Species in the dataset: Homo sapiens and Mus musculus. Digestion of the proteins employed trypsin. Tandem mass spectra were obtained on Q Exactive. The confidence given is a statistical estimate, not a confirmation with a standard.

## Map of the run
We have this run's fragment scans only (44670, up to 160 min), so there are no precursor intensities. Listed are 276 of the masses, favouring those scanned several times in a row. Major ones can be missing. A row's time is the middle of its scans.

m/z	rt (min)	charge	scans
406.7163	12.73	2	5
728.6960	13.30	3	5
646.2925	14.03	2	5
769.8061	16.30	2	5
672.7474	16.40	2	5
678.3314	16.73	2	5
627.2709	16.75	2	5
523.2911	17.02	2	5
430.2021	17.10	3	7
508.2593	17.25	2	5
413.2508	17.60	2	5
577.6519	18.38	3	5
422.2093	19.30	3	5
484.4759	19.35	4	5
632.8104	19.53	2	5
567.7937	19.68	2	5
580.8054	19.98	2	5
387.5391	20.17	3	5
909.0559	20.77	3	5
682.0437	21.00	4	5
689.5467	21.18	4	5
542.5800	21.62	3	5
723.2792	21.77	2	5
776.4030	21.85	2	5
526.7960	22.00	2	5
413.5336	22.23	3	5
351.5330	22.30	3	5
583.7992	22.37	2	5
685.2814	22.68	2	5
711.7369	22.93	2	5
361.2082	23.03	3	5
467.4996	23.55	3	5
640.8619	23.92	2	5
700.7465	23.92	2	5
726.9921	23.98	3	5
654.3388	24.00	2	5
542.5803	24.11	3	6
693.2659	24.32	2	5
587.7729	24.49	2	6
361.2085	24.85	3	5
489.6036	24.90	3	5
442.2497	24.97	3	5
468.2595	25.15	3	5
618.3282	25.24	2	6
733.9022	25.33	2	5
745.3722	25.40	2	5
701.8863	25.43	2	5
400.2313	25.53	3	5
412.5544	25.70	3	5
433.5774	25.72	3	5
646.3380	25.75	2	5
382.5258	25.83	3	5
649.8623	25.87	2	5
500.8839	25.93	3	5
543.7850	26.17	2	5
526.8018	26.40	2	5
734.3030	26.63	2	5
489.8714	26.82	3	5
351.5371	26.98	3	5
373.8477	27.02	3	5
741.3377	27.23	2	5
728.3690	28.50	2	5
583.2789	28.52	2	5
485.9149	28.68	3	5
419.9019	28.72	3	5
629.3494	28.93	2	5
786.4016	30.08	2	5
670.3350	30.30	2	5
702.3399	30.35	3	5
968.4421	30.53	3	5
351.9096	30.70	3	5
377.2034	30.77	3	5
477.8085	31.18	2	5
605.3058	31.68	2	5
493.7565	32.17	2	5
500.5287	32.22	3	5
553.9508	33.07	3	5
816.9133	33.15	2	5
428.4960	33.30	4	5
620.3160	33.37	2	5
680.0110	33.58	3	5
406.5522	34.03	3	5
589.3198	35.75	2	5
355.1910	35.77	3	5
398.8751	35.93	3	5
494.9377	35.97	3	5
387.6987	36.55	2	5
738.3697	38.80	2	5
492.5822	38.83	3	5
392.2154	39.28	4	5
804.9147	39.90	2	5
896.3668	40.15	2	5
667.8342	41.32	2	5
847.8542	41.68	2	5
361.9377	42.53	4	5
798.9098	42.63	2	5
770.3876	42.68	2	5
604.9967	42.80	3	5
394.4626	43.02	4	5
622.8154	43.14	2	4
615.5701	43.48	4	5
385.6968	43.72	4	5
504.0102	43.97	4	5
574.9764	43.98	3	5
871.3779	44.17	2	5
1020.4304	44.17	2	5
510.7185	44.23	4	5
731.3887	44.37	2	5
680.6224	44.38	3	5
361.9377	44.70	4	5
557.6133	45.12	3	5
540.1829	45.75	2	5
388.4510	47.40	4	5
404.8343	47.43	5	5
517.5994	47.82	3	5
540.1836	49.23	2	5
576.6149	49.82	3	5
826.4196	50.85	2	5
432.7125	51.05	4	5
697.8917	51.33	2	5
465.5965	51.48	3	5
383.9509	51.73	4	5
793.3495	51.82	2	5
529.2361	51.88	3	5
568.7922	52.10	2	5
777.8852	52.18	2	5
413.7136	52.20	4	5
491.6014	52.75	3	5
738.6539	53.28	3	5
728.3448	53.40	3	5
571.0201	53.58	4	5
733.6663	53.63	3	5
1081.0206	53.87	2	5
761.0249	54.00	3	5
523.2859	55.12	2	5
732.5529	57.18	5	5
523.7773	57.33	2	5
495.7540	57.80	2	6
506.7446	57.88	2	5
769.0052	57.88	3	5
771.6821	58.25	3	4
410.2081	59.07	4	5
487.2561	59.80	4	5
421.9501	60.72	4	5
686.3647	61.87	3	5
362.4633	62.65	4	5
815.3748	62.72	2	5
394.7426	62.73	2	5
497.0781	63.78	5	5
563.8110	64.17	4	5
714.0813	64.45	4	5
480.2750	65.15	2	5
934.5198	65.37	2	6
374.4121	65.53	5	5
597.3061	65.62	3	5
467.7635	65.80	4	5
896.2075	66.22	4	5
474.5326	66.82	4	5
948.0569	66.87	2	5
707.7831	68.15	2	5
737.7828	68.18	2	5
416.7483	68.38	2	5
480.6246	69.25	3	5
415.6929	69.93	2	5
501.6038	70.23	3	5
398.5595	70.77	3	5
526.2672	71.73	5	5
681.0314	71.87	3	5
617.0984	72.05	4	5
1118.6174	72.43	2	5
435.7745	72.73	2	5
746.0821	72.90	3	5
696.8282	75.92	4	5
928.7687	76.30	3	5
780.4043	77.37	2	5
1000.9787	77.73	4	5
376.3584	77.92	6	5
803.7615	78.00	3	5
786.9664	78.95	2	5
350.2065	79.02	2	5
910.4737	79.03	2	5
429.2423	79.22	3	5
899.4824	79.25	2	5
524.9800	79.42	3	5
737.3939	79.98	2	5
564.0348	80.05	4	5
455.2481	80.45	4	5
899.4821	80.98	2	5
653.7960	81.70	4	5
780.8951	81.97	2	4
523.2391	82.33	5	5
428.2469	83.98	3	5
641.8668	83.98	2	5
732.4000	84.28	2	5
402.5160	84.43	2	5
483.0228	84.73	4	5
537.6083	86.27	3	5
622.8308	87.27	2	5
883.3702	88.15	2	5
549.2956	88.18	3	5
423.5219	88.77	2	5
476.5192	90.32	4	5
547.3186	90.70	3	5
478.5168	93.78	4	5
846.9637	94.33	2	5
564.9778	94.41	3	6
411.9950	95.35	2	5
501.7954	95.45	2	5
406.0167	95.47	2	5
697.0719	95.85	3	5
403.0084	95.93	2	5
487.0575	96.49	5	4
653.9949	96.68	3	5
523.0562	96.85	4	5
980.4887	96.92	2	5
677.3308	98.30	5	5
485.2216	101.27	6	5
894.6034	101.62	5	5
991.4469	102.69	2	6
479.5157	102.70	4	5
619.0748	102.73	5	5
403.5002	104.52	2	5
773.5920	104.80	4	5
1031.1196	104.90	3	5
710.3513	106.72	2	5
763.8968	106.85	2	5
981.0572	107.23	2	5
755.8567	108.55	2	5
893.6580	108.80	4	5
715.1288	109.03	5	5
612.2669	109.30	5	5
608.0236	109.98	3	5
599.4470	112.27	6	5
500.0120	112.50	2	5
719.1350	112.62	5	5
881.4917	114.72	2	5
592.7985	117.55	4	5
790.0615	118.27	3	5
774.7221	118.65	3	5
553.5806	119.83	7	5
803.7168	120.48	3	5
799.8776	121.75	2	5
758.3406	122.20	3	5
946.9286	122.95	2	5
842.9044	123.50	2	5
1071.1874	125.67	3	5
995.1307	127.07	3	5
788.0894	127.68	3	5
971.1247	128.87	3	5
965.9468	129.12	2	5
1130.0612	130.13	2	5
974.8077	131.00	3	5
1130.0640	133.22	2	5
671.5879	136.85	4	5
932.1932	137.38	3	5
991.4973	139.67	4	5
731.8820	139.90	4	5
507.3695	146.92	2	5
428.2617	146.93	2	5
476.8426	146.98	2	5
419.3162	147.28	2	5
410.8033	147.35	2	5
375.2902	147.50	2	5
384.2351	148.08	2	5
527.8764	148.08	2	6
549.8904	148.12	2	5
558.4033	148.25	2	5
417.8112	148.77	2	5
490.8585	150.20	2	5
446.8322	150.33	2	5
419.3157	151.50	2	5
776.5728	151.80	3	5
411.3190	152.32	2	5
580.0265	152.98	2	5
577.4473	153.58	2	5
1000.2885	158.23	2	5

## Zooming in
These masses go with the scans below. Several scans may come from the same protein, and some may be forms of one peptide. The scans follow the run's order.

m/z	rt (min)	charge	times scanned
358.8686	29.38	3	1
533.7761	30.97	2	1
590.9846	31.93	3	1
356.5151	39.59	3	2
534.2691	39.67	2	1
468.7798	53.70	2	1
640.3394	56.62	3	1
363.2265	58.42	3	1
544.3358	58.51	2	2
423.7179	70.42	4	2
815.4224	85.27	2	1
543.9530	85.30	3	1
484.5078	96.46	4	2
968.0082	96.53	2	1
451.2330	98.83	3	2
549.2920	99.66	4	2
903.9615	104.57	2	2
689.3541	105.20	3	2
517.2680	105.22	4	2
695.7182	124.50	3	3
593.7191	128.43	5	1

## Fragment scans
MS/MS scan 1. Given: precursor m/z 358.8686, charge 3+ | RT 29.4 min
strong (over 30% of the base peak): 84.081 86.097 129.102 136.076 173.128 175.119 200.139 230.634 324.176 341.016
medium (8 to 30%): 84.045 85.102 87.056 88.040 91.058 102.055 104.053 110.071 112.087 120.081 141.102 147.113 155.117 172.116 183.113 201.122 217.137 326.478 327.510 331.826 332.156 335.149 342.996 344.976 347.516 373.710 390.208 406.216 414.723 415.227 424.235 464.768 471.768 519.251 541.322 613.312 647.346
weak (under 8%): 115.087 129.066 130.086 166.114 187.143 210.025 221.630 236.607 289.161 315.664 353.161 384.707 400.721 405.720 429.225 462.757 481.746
Peak annotations: 175.119 y1; 289.161 y2; 390.208 y3; 519.251 y4; 647.346 y5; 324.176 y5++; 373.710 y6++; 424.235 y7++; 315.664 y5-NH3++; 415.227 y7-H2O++; 471.768 y8-H2O++; 87.056 a1; 200.139 a2; 84.045 E-H2O immonium; 84.081 K-NH3 immonium; 86.097 L/I immonium; 102.055 E immonium; 112.087 R-NH3 immonium
Leading candidate: NLTVKETNR, almost certain

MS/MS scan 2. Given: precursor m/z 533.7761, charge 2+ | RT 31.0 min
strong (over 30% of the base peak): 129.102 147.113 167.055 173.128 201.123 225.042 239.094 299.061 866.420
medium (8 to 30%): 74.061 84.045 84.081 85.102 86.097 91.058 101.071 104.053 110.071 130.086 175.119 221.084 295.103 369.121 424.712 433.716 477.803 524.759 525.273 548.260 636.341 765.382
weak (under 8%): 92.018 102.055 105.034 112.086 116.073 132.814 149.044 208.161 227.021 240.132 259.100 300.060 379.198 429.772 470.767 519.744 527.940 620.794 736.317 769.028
Peak annotations: 147.113 y1; 379.198 y3; 636.341 y5; 765.382 y6; 866.420 y7; 433.716 y7++; 201.123 b2; 129.102 y1-H2O; 130.086 y1-NH3; 424.712 y7-H2O++; 173.128 a2; 525.273 precursor-NH3++; 74.061 T immonium; 84.045 E-H2O immonium; 84.081 K-NH3 immonium; 86.097 L/I immonium; 102.055 E immonium; 104.053 M immonium
Leading candidate: SLTEEKTMK, almost certain

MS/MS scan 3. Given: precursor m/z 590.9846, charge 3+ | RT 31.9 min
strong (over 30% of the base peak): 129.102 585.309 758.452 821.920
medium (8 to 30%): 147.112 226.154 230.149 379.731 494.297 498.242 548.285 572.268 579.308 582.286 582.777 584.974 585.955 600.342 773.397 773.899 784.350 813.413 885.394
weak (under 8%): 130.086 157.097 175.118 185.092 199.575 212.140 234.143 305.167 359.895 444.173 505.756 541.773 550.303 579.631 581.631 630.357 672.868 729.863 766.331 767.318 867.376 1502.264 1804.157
Peak annotations: 147.112 y1; 234.143 y2; 758.452 y7; 379.731 y7++; 494.297 y9++; 600.342 y11++; 773.397 y15++; 821.920 y16++; 548.285 y16+++; 226.154 b2; 157.097 b3++; 572.268 b6; 784.350 b8; 885.394 b9; 129.102 y1-H2O; 130.086 y1-NH3; 813.413 y16-NH3++; 766.331 b8-H2O; 767.318 b8-NH3; 867.376 b9-H2O; 498.242 b10-H2O++; 584.974 precursor-H2O+++; 585.309 precursor-NH3+++; 185.092 PS internal; 212.140 TK-H2O internal; 230.149 TK internal; 444.173 PSDGS internal; 773.899 y15++ 13C
Leading candidate: KPSDGSPDTKPSRLASK, almost certain

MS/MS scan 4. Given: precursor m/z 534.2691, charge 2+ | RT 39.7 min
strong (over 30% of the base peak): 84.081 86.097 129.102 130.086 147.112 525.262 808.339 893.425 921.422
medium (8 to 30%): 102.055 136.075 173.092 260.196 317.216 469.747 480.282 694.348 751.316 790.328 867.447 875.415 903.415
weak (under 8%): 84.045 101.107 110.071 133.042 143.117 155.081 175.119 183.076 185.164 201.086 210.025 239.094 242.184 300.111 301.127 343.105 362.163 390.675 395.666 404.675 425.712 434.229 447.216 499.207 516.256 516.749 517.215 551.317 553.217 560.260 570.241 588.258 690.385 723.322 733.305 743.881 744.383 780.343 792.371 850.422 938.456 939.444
Peak annotations: 147.112 y1; 260.196 y2; 317.216 y3; 480.282 y4; 551.317 y5; 867.447 y7; 434.229 y7++; 469.747 y8++; 201.086 b2; 517.215 b4; 588.258 b5; 751.316 b6; 808.339 b7; 404.675 b7++; 921.422 b8; 129.102 y1-H2O; 130.086 y1-NH3; 242.184 y2-H2O; 690.385 y6-NH3; 850.422 y7-NH3; 425.712 y7-NH3++; 183.076 b2-H2O; 343.105 b3-H2O; 499.207 b4-H2O; 570.241 b5-H2O; 733.305 b6-H2O; 790.328 b7-H2O; 395.666 b7-H2O++; 903.415 b8-H2O; 102.055 a1; 173.092 a2; 560.260 a5; 723.322 a6; 780.343 a7; 893.425 a8; 525.262 precursor-H2O++; 84.045 E-H2O immonium; 84.081 K-NH3 immonium; 86.097 L/I immonium; 101.107 K immonium; 133.042 C(cam) immonium; 136.075 Y immonium
Leading candidate: EAC[Carbamidomethyl]RAYGLK, almost certain

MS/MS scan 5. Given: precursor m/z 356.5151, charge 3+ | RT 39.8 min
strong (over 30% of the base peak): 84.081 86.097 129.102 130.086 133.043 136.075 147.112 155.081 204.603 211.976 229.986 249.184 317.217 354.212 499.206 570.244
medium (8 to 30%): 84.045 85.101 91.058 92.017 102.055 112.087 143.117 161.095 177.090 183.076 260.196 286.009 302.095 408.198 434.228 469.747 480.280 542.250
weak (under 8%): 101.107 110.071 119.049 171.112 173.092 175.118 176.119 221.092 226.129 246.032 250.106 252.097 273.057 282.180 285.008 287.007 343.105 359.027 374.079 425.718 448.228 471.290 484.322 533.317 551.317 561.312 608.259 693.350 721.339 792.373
Same neutral mass as scan 4, in a different charge state and at about the same time. Shared peaks include that scan's y1, y2, y3, y4, y5, y7++ and y8++.
Peak annotations: 147.112 y1; 260.196 y2; 317.217 y3; 480.280 y4; 551.317 y5; 354.212 y6++; 434.228 y7++; 469.747 y8++; 129.102 y1-H2O; 130.086 y1-NH3; 425.718 y7-NH3++; 183.076 b2-H2O; 343.105 b3-H2O; 499.206 b4-H2O; 250.106 b4-H2O++; 570.244 b5-H2O; 102.055 a1; 173.092 a2; 143.117 GL-CO internal; 171.112 GL internal; 221.092 YG internal; 448.228 RAYG internal; 84.045 E-H2O immonium; 84.081 K-NH3 immonium; 86.097 L/I immonium; 101.107 K immonium; 112.087 R-NH3 immonium; 133.043 C(cam) immonium; 136.075 Y immonium
Leading candidate: EAC[Carbamidomethyl]RAYGLK, almost certain

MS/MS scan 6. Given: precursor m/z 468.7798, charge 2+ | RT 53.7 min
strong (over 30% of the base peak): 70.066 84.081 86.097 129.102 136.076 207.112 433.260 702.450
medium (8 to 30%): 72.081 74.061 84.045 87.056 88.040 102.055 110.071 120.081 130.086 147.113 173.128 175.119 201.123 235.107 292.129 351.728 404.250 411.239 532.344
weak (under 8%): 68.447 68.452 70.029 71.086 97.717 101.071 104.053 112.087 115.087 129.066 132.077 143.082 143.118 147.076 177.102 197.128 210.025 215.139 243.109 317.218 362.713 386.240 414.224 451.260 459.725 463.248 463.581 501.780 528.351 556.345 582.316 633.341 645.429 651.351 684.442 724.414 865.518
Peak annotations: 147.113 y1; 317.218 y3; 404.250 y4; 532.344 y5; 645.429 y6; 702.450 y7; 351.728 y7++; 865.518 y8; 433.260 y8++; 235.107 b2; 292.129 b3; 129.102 y1-H2O; 130.086 y1-NH3; 386.240 y4-H2O; 684.442 y7-H2O; 207.112 a2; 84.081 K-NH3 immonium; 86.097 L/I immonium; 136.076 Y immonium
Leading candidate: AYGLKSGLK, almost certain

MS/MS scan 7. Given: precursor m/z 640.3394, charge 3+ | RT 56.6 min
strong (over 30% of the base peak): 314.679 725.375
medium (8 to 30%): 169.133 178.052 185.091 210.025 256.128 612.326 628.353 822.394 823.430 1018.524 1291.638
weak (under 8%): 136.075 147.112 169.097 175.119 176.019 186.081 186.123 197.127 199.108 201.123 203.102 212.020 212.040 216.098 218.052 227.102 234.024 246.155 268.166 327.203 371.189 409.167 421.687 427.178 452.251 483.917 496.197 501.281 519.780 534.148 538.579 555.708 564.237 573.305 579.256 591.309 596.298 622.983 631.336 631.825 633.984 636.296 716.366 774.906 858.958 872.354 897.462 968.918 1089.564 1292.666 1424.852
Peak annotations: 175.119 y1; 246.155 y2; 628.353 y5; 314.679 y5++; 897.462 y8; 612.326 y11++; 725.375 y13++; 774.906 y14++; 823.430 y15++; 858.958 y16++; 203.102 b2; 371.189 b4; 1291.638 b13; 716.366 y13-H2O++; 185.091 b2-H2O; 256.128 b3-H2O; 452.251 b5-H2O; 169.097 AP internal; 169.133 PV-CO internal; 197.127 PV internal; 199.108 PT internal; 227.102 PE internal; 268.166 APV internal; 327.203 PTK internal; 596.298 PTKPGD internal
Leading candidate: TTAPVPEPTKPGDPREAR, almost certain

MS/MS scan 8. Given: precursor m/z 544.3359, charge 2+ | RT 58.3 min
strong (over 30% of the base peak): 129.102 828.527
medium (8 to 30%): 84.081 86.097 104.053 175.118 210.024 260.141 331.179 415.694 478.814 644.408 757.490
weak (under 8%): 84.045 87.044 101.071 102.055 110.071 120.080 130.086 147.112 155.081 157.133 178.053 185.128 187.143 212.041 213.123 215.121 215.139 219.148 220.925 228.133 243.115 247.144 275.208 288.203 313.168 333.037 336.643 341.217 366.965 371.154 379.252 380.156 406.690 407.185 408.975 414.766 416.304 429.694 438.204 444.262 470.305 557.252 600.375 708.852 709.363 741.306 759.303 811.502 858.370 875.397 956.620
Peak annotations: 175.118 y1; 288.203 y2; 644.408 y5; 757.490 y6; 379.252 y6++; 828.527 y7; 414.766 y7++; 956.620 y8; 478.814 y8++; 260.141 b2; 331.179 b3; 444.262 b4; 811.502 y7-NH3; 470.305 y8-NH3++; 243.115 b2-NH3; 313.168 b3-H2O; 157.133 AI-CO internal; 185.128 AI internal; 84.045 E-H2O immonium; 84.081 K-NH3 immonium; 86.097 L/I immonium; 102.055 E immonium; 104.053 M immonium
Leading candidate: MKAIVEKLR, almost certain

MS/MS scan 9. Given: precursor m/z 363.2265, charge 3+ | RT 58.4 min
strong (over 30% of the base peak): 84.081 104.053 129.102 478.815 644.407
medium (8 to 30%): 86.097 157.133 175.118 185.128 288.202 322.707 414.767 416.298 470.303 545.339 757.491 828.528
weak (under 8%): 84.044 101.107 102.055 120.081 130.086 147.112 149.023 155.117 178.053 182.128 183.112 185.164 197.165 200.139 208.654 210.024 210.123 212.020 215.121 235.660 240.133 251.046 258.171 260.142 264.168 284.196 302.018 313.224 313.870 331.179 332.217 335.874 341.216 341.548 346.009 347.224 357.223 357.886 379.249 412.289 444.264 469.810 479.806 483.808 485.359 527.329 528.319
Same neutral mass as scan 8, in a different charge state and at about the same time. Recurring here: that scan's y1, y2, y5, y6, y6++, y7, y7++ and y8++.
Peak annotations: 175.118 y1; 288.202 y2; 416.298 y3; 208.654 y3++; 545.339 y4; 644.407 y5; 322.707 y5++; 757.491 y6; 379.249 y6++; 828.528 y7; 414.767 y7++; 478.815 y8++; 260.142 b2; 331.179 b3; 444.264 b4; 200.139 y3-NH3++; 527.329 y4-H2O; 264.168 y4-H2O++; 469.810 y8-H2O++; 470.303 y8-NH3++; 357.223 precursor-H2O+++; 157.133 AI-CO internal; 185.128 AI internal; 284.196 AIV internal; 313.224 KAI internal; 412.289 KAIV internal; 84.044 E-H2O immonium; 84.081 K-NH3 immonium; 86.097 L/I immonium; 101.107 K immonium; 102.055 E immonium; 104.053 M immonium
Leading candidate: MKAIVEKLR, almost certain

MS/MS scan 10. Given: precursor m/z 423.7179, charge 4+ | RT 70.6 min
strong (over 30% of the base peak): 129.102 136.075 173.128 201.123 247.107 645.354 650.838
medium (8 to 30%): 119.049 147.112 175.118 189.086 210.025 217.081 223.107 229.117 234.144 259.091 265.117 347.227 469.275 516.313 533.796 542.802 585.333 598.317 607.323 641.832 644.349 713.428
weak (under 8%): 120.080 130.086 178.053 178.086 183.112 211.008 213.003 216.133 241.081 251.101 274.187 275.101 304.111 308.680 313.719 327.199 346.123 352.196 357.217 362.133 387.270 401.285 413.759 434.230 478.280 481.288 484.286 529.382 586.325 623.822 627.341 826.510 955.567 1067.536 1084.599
Peak annotations: 147.112 y1; 234.144 y2; 347.227 y3; 484.286 y4; 585.333 y5; 713.428 y6; 357.217 y6++; 826.510 y7; 413.759 y7++; 478.280 y8++; 1084.599 y9; 542.802 y9++; 607.323 y10++; 650.838 y11++; 434.230 y11+++; 229.117 b2; 129.102 y1-H2O; 130.086 y1-NH3; 216.133 y2-H2O; 469.275 y8-H2O++; 533.796 y9-H2O++; 598.317 y10-H2O++; 641.832 y11-H2O++; 201.123 a2; 189.086 SE-CO internal; 217.081 SE internal; 223.107 YS-CO internal; 241.081 EE-H2O internal; 251.101 YS internal; 259.091 EE internal; 346.123 SEE internal; 352.196 THI internal; 136.075 Y immonium
Leading candidate: VEYSEEELKTHISK, almost certain

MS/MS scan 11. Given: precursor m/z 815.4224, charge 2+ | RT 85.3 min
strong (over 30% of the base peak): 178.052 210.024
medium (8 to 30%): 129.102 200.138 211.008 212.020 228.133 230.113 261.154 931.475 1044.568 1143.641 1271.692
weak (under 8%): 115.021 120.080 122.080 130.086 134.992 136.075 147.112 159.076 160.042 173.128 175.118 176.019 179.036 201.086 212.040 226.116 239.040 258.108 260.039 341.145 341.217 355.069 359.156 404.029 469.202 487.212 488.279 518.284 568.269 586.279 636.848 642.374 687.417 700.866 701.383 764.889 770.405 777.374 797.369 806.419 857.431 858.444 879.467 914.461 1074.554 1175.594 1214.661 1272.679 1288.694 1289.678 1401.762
Peak annotations: 147.112 y1; 261.154 y2; 488.279 y4; 687.417 y6; 931.475 y8; 1044.568 y9; 1143.641 y10; 1214.661 y11; 1271.692 y12; 700.866 y13++; 764.889 y15++; 159.076 b2; 230.113 b3; 359.156 b4; 487.212 b6; 586.279 b7; 129.102 y1-H2O; 130.086 y1-NH3; 914.461 y8-NH3; 341.145 b4-H2O; 469.202 b6-H2O; 568.269 b7-H2O; 806.419 precursor-H2O++; 228.133 GAV internal; 258.108 GAE internal; 341.217 GAVL internal
Leading candidate: TGAEGAVLDEAKNINK, almost certain

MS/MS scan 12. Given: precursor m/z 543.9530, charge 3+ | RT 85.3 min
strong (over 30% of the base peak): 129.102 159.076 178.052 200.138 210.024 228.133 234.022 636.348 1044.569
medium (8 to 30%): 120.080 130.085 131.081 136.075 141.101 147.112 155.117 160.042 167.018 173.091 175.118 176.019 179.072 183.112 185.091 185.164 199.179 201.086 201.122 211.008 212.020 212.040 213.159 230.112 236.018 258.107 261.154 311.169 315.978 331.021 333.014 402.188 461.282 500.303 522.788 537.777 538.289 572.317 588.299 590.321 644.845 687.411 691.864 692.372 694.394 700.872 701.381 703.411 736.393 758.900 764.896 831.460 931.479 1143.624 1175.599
Same neutral mass as scan 11, in a different charge state and at about the same time. Shared peaks include that scan's y1, y2, y6, y8, y9, y10, y13++ and y15++.
Peak annotations: 147.112 y1; 261.154 y2; 131.081 y2++; 687.411 y6; 931.479 y8; 1044.569 y9; 522.788 y9++; 1143.624 y10; 572.317 y10++; 636.348 y12++; 700.872 y13++; 736.393 y14++; 764.896 y15++; 159.076 b2; 230.112 b3; 129.102 y1-H2O; 130.085 y1-NH3; 691.864 y13-H2O++; 258.107 GAE internal
Leading candidate: TGAEGAVLDEAKNINK, almost certain
Probably co-isolated: NILLTNEQLESARK, charge 3, m/z 543.64; its peaks: 228.133 b2; 461.282 y4; 590.321 y5; 831.460 y7; 1175.599 y10

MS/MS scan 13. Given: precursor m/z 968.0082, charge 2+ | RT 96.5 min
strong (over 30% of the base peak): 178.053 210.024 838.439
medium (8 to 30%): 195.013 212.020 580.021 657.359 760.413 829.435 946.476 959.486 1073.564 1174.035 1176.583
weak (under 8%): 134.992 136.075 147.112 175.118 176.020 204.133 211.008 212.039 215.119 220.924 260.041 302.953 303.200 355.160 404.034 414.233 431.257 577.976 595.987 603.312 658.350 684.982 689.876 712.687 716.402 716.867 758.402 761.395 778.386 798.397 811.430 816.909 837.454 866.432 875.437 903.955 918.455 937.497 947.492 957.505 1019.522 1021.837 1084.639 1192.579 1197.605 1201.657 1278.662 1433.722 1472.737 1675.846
Peak annotations: 147.112 y1; 204.133 y2; 303.200 y3; 431.257 y4; 657.359 y6; 758.402 y7; 829.435 y8; 1073.564 y10; 1201.657 y11; 1675.846 y15; 838.439 y15++; 903.955 y16++; 1278.662 b11; 816.909 b14++; 866.432 b15++; 414.233 y4-NH3; 811.430 y8-H2O; 957.505 b8-H2O; 959.486 precursor-NH3++; 355.160 PEQ internal; 603.312 PFTEK internal
Leading candidate: KMPFTEKIMATPEQVGK, almost certain

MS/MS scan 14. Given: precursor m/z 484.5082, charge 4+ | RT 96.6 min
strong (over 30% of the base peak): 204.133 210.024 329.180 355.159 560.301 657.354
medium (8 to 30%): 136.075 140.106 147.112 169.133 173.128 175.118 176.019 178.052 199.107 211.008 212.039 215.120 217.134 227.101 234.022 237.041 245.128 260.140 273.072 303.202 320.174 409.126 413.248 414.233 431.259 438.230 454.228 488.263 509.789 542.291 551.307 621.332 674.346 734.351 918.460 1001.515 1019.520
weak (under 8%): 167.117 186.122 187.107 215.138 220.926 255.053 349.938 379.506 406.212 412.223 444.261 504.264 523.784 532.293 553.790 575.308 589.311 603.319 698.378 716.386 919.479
The same neutral mass as scan 13, at another charge and at about the same time. Recurring here: that scan's y1, y2, y3, y4 and y6.
Peak annotations: 147.112 y1; 204.133 y2; 303.202 y3; 431.259 y4; 560.301 y5; 657.354 y6; 329.180 y6++; 260.140 b2; 504.264 b4; 734.351 b6; 488.263 b8++; 553.790 b9++; 589.311 b10++; 186.122 y2-H2O; 187.107 y2-NH3; 413.248 y4-H2O; 414.233 y4-NH3; 542.291 y5-H2O; 320.174 y6-H2O++; 406.212 y8-H2O++; 199.107 TP internal; 217.134 PF-CO internal; 227.101 PE internal; 245.128 PF internal; 355.159 PEQ internal; 444.261 KIMA internal; 454.228 PEQV internal
Leading candidate: KMPFTEKIMATPEQVGK, almost certain

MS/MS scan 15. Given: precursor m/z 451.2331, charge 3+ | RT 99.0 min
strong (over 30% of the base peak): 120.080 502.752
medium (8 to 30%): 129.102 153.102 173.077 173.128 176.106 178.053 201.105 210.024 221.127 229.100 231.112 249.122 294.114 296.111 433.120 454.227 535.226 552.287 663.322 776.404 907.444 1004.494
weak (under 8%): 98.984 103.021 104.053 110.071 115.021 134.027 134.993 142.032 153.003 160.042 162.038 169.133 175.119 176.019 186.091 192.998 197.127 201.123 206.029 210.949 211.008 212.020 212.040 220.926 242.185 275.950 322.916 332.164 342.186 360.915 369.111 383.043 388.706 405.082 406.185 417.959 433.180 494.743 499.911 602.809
Peak annotations: 175.119 y1; 406.185 y3; 535.226 y4; 663.322 y5; 332.164 y5++; 776.404 y6; 388.706 y6++; 907.444 y7; 454.227 y7++; 1004.494 y8; 502.752 y8++; 552.287 y9++; 602.809 y10++; 249.122 b2; 231.112 b2-H2O; 221.127 a2; 169.133 VP-CO internal; 173.128 TV-CO internal; 197.127 VP internal; 201.105 PM-CO internal; 201.123 TV internal; 229.100 PM internal; 242.185 LK internal; 104.053 M immonium; 120.080 F immonium
Leading candidate: FTVPMLKEAC[Carbamidomethyl]R, almost certain

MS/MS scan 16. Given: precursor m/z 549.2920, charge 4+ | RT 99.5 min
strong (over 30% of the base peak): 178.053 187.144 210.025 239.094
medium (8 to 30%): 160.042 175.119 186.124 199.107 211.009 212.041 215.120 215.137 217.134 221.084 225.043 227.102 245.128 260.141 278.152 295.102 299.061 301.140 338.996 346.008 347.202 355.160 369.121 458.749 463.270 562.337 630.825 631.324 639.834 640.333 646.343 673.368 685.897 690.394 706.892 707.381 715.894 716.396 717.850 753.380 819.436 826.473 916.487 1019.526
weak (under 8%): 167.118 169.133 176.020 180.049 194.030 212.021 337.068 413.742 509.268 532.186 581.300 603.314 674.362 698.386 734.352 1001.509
Against scan 14, the neutral mass is about 259.14 Da heavier. Shared peaks include that scan's b2 and b6. Moved by the same mass: that scan's y2 to 463.270 (y4 here), y3 to 562.337 (y5 here), y4 to 690.394 (y6 here), y5 to 819.436 (y7 here), y6 to 916.487 (y8 here).
Peak annotations: 278.152 y2; 463.270 y4; 562.337 y5; 690.394 y6; 819.436 y7; 916.487 y8; 458.749 y8++; 509.268 y9++; 260.141 b2; 734.352 b6; 639.834 b11++; 673.368 y6-NH3; 630.825 b11-H2O++; 631.324 b11-NH3++; 355.160 PEQ internal; 603.314 PFTEK internal; 716.396 PFTEKI internal; 640.333 b11++ 13C
Leading candidate: KMPFTEKIMATPEQVGKMK, almost certain

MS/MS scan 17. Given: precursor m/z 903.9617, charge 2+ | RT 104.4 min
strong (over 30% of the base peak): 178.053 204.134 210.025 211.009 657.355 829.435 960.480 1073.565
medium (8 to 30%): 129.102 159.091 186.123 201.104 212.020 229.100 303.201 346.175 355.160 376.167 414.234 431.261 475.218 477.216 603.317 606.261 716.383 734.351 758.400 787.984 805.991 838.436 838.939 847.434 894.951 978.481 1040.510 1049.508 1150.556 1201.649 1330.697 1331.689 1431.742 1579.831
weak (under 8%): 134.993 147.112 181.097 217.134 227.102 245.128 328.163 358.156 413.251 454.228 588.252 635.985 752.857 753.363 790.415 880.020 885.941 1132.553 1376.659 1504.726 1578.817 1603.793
Compared with scan 13, this peptide measures about 128.09 Da lighter. The peaks in common include that scan's y3, y4, y6, y7, y8, y10, y11 and y15++. Moved by the same mass, divided by the ion's charge: that scan's b11 to 1150.556 (b10 here), b14++ to 752.857 (b13++ here).
Peak annotations: 147.112 y1; 204.134 y2; 303.201 y3; 431.261 y4; 657.355 y6; 758.400 y7; 829.435 y8; 960.480 y9; 1073.565 y10; 1201.649 y11; 1330.697 y12; 1431.742 y13; 716.383 y13++; 1578.817 y14; 838.436 y15++; 229.100 b2; 376.167 b3; 477.216 b4; 606.261 b5; 734.351 b6; 847.434 b7; 978.481 b8; 1049.508 b9; 1150.556 b10; 1376.659 b12; 1504.726 b13; 752.857 b13++; 1603.793 b14; 129.102 y1-H2O; 186.123 y2-H2O; 413.251 y4-H2O; 414.234 y4-NH3; 358.156 b3-H2O; 588.252 b5-H2O; 1132.553 b10-H2O; 201.104 a2; 894.951 precursor-H2O++; 217.134 PF-CO internal; 227.102 PE internal; 245.128 PF internal; 328.163 PFT-H2O internal; 346.175 PFT internal; 355.160 PEQ internal; 454.228 PEQV internal; 475.218 PFTE internal; 753.363 b13++ 13C; 838.939 y15++ 13C; 1331.689 y12 13C; 1579.831 y14 13C
Leading candidate: MPFTEKIMATPEQVGK, almost certain

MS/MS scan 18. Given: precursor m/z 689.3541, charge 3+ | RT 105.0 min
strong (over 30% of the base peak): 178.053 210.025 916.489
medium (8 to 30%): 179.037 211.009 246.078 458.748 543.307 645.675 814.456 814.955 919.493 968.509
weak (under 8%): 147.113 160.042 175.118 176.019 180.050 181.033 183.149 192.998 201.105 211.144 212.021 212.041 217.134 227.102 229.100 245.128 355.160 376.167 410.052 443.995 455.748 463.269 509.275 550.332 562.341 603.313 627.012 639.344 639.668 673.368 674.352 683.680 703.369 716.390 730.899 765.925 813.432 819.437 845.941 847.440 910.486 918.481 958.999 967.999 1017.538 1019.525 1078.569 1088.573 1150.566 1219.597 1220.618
Compared with scan 16, this peptide measures about 128.10 Da lighter. The peaks in common include scan 16's y4, y5, y7, y8, y8++ and y9++.
Peak annotations: 147.113 y1; 463.269 y4; 562.341 y5; 819.437 y7; 916.489 y8; 458.748 y8++; 1017.538 y9; 509.275 y9++; 1088.573 y10; 730.899 y13++; 845.941 y15++; 967.999 y17++; 645.675 y17+++; 229.100 b2; 376.167 b3; 847.440 b7; 1150.566 b10; 673.368 y6-NH3; 958.999 y17-H2O++; 201.105 a2; 683.680 precursor-NH3+++; 355.160 PEQ internal; 603.313 PFTEK internal; 639.344 PEQVGK internal; 968.509 y17++ 13C
Leading candidate: MPFTEKIMATPEQVGKMK, almost certain

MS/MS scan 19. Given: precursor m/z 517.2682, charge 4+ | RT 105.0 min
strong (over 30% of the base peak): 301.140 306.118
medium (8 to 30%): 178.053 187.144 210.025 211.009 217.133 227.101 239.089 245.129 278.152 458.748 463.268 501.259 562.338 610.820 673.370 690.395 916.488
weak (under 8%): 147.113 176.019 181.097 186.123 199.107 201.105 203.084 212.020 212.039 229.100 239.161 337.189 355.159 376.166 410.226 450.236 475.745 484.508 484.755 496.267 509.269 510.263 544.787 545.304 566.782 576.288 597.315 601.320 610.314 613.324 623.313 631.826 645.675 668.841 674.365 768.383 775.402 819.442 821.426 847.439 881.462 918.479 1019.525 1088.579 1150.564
Same neutral mass as scan 18, in a different charge state and at about the same time. The peaks in common include that scan's y4, y5, y7, y8, y8++, y9++, y10 and y17+++.
Peak annotations: 147.113 y1; 278.152 y2; 463.268 y4; 562.338 y5; 690.395 y6; 819.442 y7; 410.226 y7++; 916.488 y8; 458.748 y8++; 509.269 y9++; 1088.579 y10; 544.787 y10++; 610.314 y11++; 613.324 y16+++; 645.675 y17+++; 484.508 y17++++; 229.100 b2; 376.166 b3; 847.439 b7; 1150.564 b10; 545.304 y5-NH3; 673.370 y6-NH3; 337.189 y6-NH3++; 450.236 y8-NH3++; 566.782 b10-H2O++; 201.105 a2; 355.159 PEQ internal; 484.755 y17++++ 13C
Leading candidate: MPFTEKIMATPEQVGKMK, almost certain

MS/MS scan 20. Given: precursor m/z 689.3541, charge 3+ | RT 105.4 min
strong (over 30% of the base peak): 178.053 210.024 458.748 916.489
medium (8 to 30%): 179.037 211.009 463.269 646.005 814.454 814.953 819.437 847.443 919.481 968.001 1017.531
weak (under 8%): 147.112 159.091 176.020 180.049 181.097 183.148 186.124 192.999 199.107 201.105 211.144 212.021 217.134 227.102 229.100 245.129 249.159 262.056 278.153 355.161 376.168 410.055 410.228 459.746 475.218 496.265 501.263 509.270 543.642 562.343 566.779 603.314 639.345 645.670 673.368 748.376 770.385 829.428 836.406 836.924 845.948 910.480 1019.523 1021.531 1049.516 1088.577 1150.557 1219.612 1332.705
The same precursor as scan 18 and at about the same time. Recurring here: scan 18's y8, y8++, y9, y9++, y10, y15++, y17++ and y17+++.
Peak annotations: 147.112 y1; 278.153 y2; 463.269 y4; 562.343 y5; 819.437 y7; 410.228 y7++; 916.489 y8; 458.748 y8++; 1017.531 y9; 509.270 y9++; 1088.577 y10; 1219.612 y11; 1332.705 y12; 845.948 y15++; 919.481 y16++; 968.001 y17++; 645.670 y17+++; 229.100 b2; 376.168 b3; 847.443 b7; 1049.516 b9; 1150.557 b10; 673.368 y6-NH3; 910.480 y16-H2O++; 829.428 b7-H2O; 566.779 b10-H2O++; 201.105 a2; 355.161 PEQ internal; 475.218 PFTE internal; 603.314 PFTEK internal; 639.345 PEQVGK internal; 646.005 y17+++ 13C
Leading candidate: MPFTEKIMATPEQVGKMK, almost certain

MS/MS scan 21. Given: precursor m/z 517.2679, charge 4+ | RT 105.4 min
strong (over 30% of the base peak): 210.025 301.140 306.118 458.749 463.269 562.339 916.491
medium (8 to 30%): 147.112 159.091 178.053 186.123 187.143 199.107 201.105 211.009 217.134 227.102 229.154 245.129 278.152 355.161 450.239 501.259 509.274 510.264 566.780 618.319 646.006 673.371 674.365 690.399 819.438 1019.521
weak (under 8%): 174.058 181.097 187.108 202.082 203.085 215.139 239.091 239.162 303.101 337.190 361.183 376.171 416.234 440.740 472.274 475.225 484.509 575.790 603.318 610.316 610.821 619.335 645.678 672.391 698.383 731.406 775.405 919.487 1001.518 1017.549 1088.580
The same precursor as scan 19 and at about the same time. Recurring here: that scan's y7, y8, y8++, y9++, y10, y11++, y17+++ and y17++++.
Peak annotations: 147.112 y1; 278.152 y2; 463.269 y4; 562.339 y5; 690.399 y6; 819.438 y7; 916.491 y8; 458.749 y8++; 1017.549 y9; 509.274 y9++; 1088.580 y10; 610.316 y11++; 919.487 y16++; 645.678 y17+++; 484.509 y17++++; 376.171 b3; 575.790 b10++; 673.371 y6-NH3; 337.190 y6-NH3++; 450.239 y8-NH3++; 566.780 b10-H2O++; 201.105 a2; 355.161 PEQ internal; 416.234 VGKM internal; 603.318 PFTEK internal; 610.821 y11++ 13C
Leading candidate: MPFTEKIMATPEQVGKMK, almost certain

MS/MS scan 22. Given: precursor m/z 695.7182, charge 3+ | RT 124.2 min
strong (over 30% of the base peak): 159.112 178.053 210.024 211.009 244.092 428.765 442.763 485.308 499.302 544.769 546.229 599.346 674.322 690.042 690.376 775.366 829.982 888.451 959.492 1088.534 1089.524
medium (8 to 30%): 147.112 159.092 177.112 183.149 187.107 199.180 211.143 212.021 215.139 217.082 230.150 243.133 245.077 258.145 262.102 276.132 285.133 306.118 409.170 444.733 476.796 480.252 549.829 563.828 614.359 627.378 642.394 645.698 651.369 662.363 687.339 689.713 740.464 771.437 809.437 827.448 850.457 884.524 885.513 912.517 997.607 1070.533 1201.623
Peak annotations: 262.102 y2; 409.170 y3; 546.229 y4; 674.322 y5; 775.366 y6; 888.451 y7; 444.733 y7++; 959.492 y8; 480.252 y8++; 1088.534 y9; 544.769 y9++; 1201.623 y10; 850.457 y14++; 258.145 b3; 642.394 b6; 771.437 b7; 884.524 b8; 442.763 b8++; 997.607 b9; 499.302 b9++; 563.828 b10++; 599.346 b11++; 912.517 b16++; 244.092 y2-H2O; 245.077 y2-NH3; 1070.533 y9-H2O; 829.982 b15-H2O++; 230.150 a3; 689.713 precursor-H2O+++; 690.042 precursor-NH3+++; 215.139 LT internal; 243.133 EL internal; 276.132 FQ internal; 285.133 HF internal; 690.376 precursor-NH3+++ 13C
Leading candidate: SGLKKQELLEALTKHFQD, almost certain

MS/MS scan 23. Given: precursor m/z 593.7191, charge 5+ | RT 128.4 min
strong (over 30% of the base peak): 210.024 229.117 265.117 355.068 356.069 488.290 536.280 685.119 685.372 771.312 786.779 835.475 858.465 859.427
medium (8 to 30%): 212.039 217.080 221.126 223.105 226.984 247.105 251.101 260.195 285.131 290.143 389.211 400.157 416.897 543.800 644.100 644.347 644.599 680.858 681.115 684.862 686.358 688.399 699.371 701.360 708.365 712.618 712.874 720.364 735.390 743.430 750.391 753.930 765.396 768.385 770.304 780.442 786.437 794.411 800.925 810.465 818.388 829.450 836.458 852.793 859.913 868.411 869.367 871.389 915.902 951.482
Peak annotations: 260.195 y2; 488.290 y4; 688.399 y6; 835.475 y7; 753.930 y14++; 810.465 y15++; 743.430 y20+++; 786.437 y21+++; 829.450 y22+++; 858.465 y23+++; 229.117 b2; 786.779 y21+++ 13C
Leading candidate: VEYSEEELKTHISKGTLGKFTVPMLK, highly likely
Probably co-isolated: FHDPDSAVVAQHLTNTVFVDR, charge 4, m/z 592.80; its peaks: 285.131 b2; 290.143 y2; 389.211 y3; 400.157 b3; 536.280 y4; 770.304 b7; 869.367 b8; 951.482 y8

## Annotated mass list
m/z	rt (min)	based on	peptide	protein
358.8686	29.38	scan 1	NLTVKETNR	PRCC
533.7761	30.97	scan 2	SLTEEKTMK	PRCC
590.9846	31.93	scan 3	KPSDGSPDTKPSRLASK	PRCC
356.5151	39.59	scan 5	EAC[Carbamidomethyl]RAYGLK	XRCC6
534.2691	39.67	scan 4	EAC[Carbamidomethyl]RAYGLK	XRCC6
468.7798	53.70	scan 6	AYGLKSGLK	XRCC6
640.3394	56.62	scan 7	TTAPVPEPTKPGDPREAR	ZC3H18
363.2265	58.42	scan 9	MKAIVEKLR	XRCC6
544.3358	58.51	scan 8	MKAIVEKLR	XRCC6
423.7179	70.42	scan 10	VEYSEEELKTHISK	XRCC6
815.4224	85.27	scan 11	TGAEGAVLDEAKNINK	KIF5B (or a close relative)
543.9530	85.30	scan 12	TGAEGAVLDEAKNINK	KIF5B (or a close relative)
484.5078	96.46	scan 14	KMPFTEKIMATPEQVGK	XRCC6
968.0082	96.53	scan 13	KMPFTEKIMATPEQVGK	XRCC6
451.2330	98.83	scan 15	FTVPMLKEAC[Carbamidomethyl]R	XRCC6
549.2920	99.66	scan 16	KMPFTEKIMATPEQVGKMK	XRCC6
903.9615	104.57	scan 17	MPFTEKIMATPEQVGK	XRCC6
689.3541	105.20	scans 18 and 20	MPFTEKIMATPEQVGKMK	XRCC6
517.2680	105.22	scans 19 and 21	MPFTEKIMATPEQVGKMK	XRCC6
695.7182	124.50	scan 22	SGLKKQELLEALTKHFQD	XRCC6
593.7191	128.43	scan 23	VEYSEEELKTHISKGTLGKFTVPMLK	XRCC6

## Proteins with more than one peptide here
- Scans 1, 2 and 3: 3 peptides of Proline-rich protein PRCC (PRCC, Q92733). These scans cover residues 189-197, 207-223 and 429-437 of its 491 residues.
- Scans 4, 5, 6, 8, 9, 10, 13, 14, 15, 16, 17, 18, 19, 20, 21, 22 and 23: 11 peptides of X-ray repair cross-complementing protein 6 (XRCC6, P12956). These scans cover residues 445-470 and 557-609 of its 609 residues.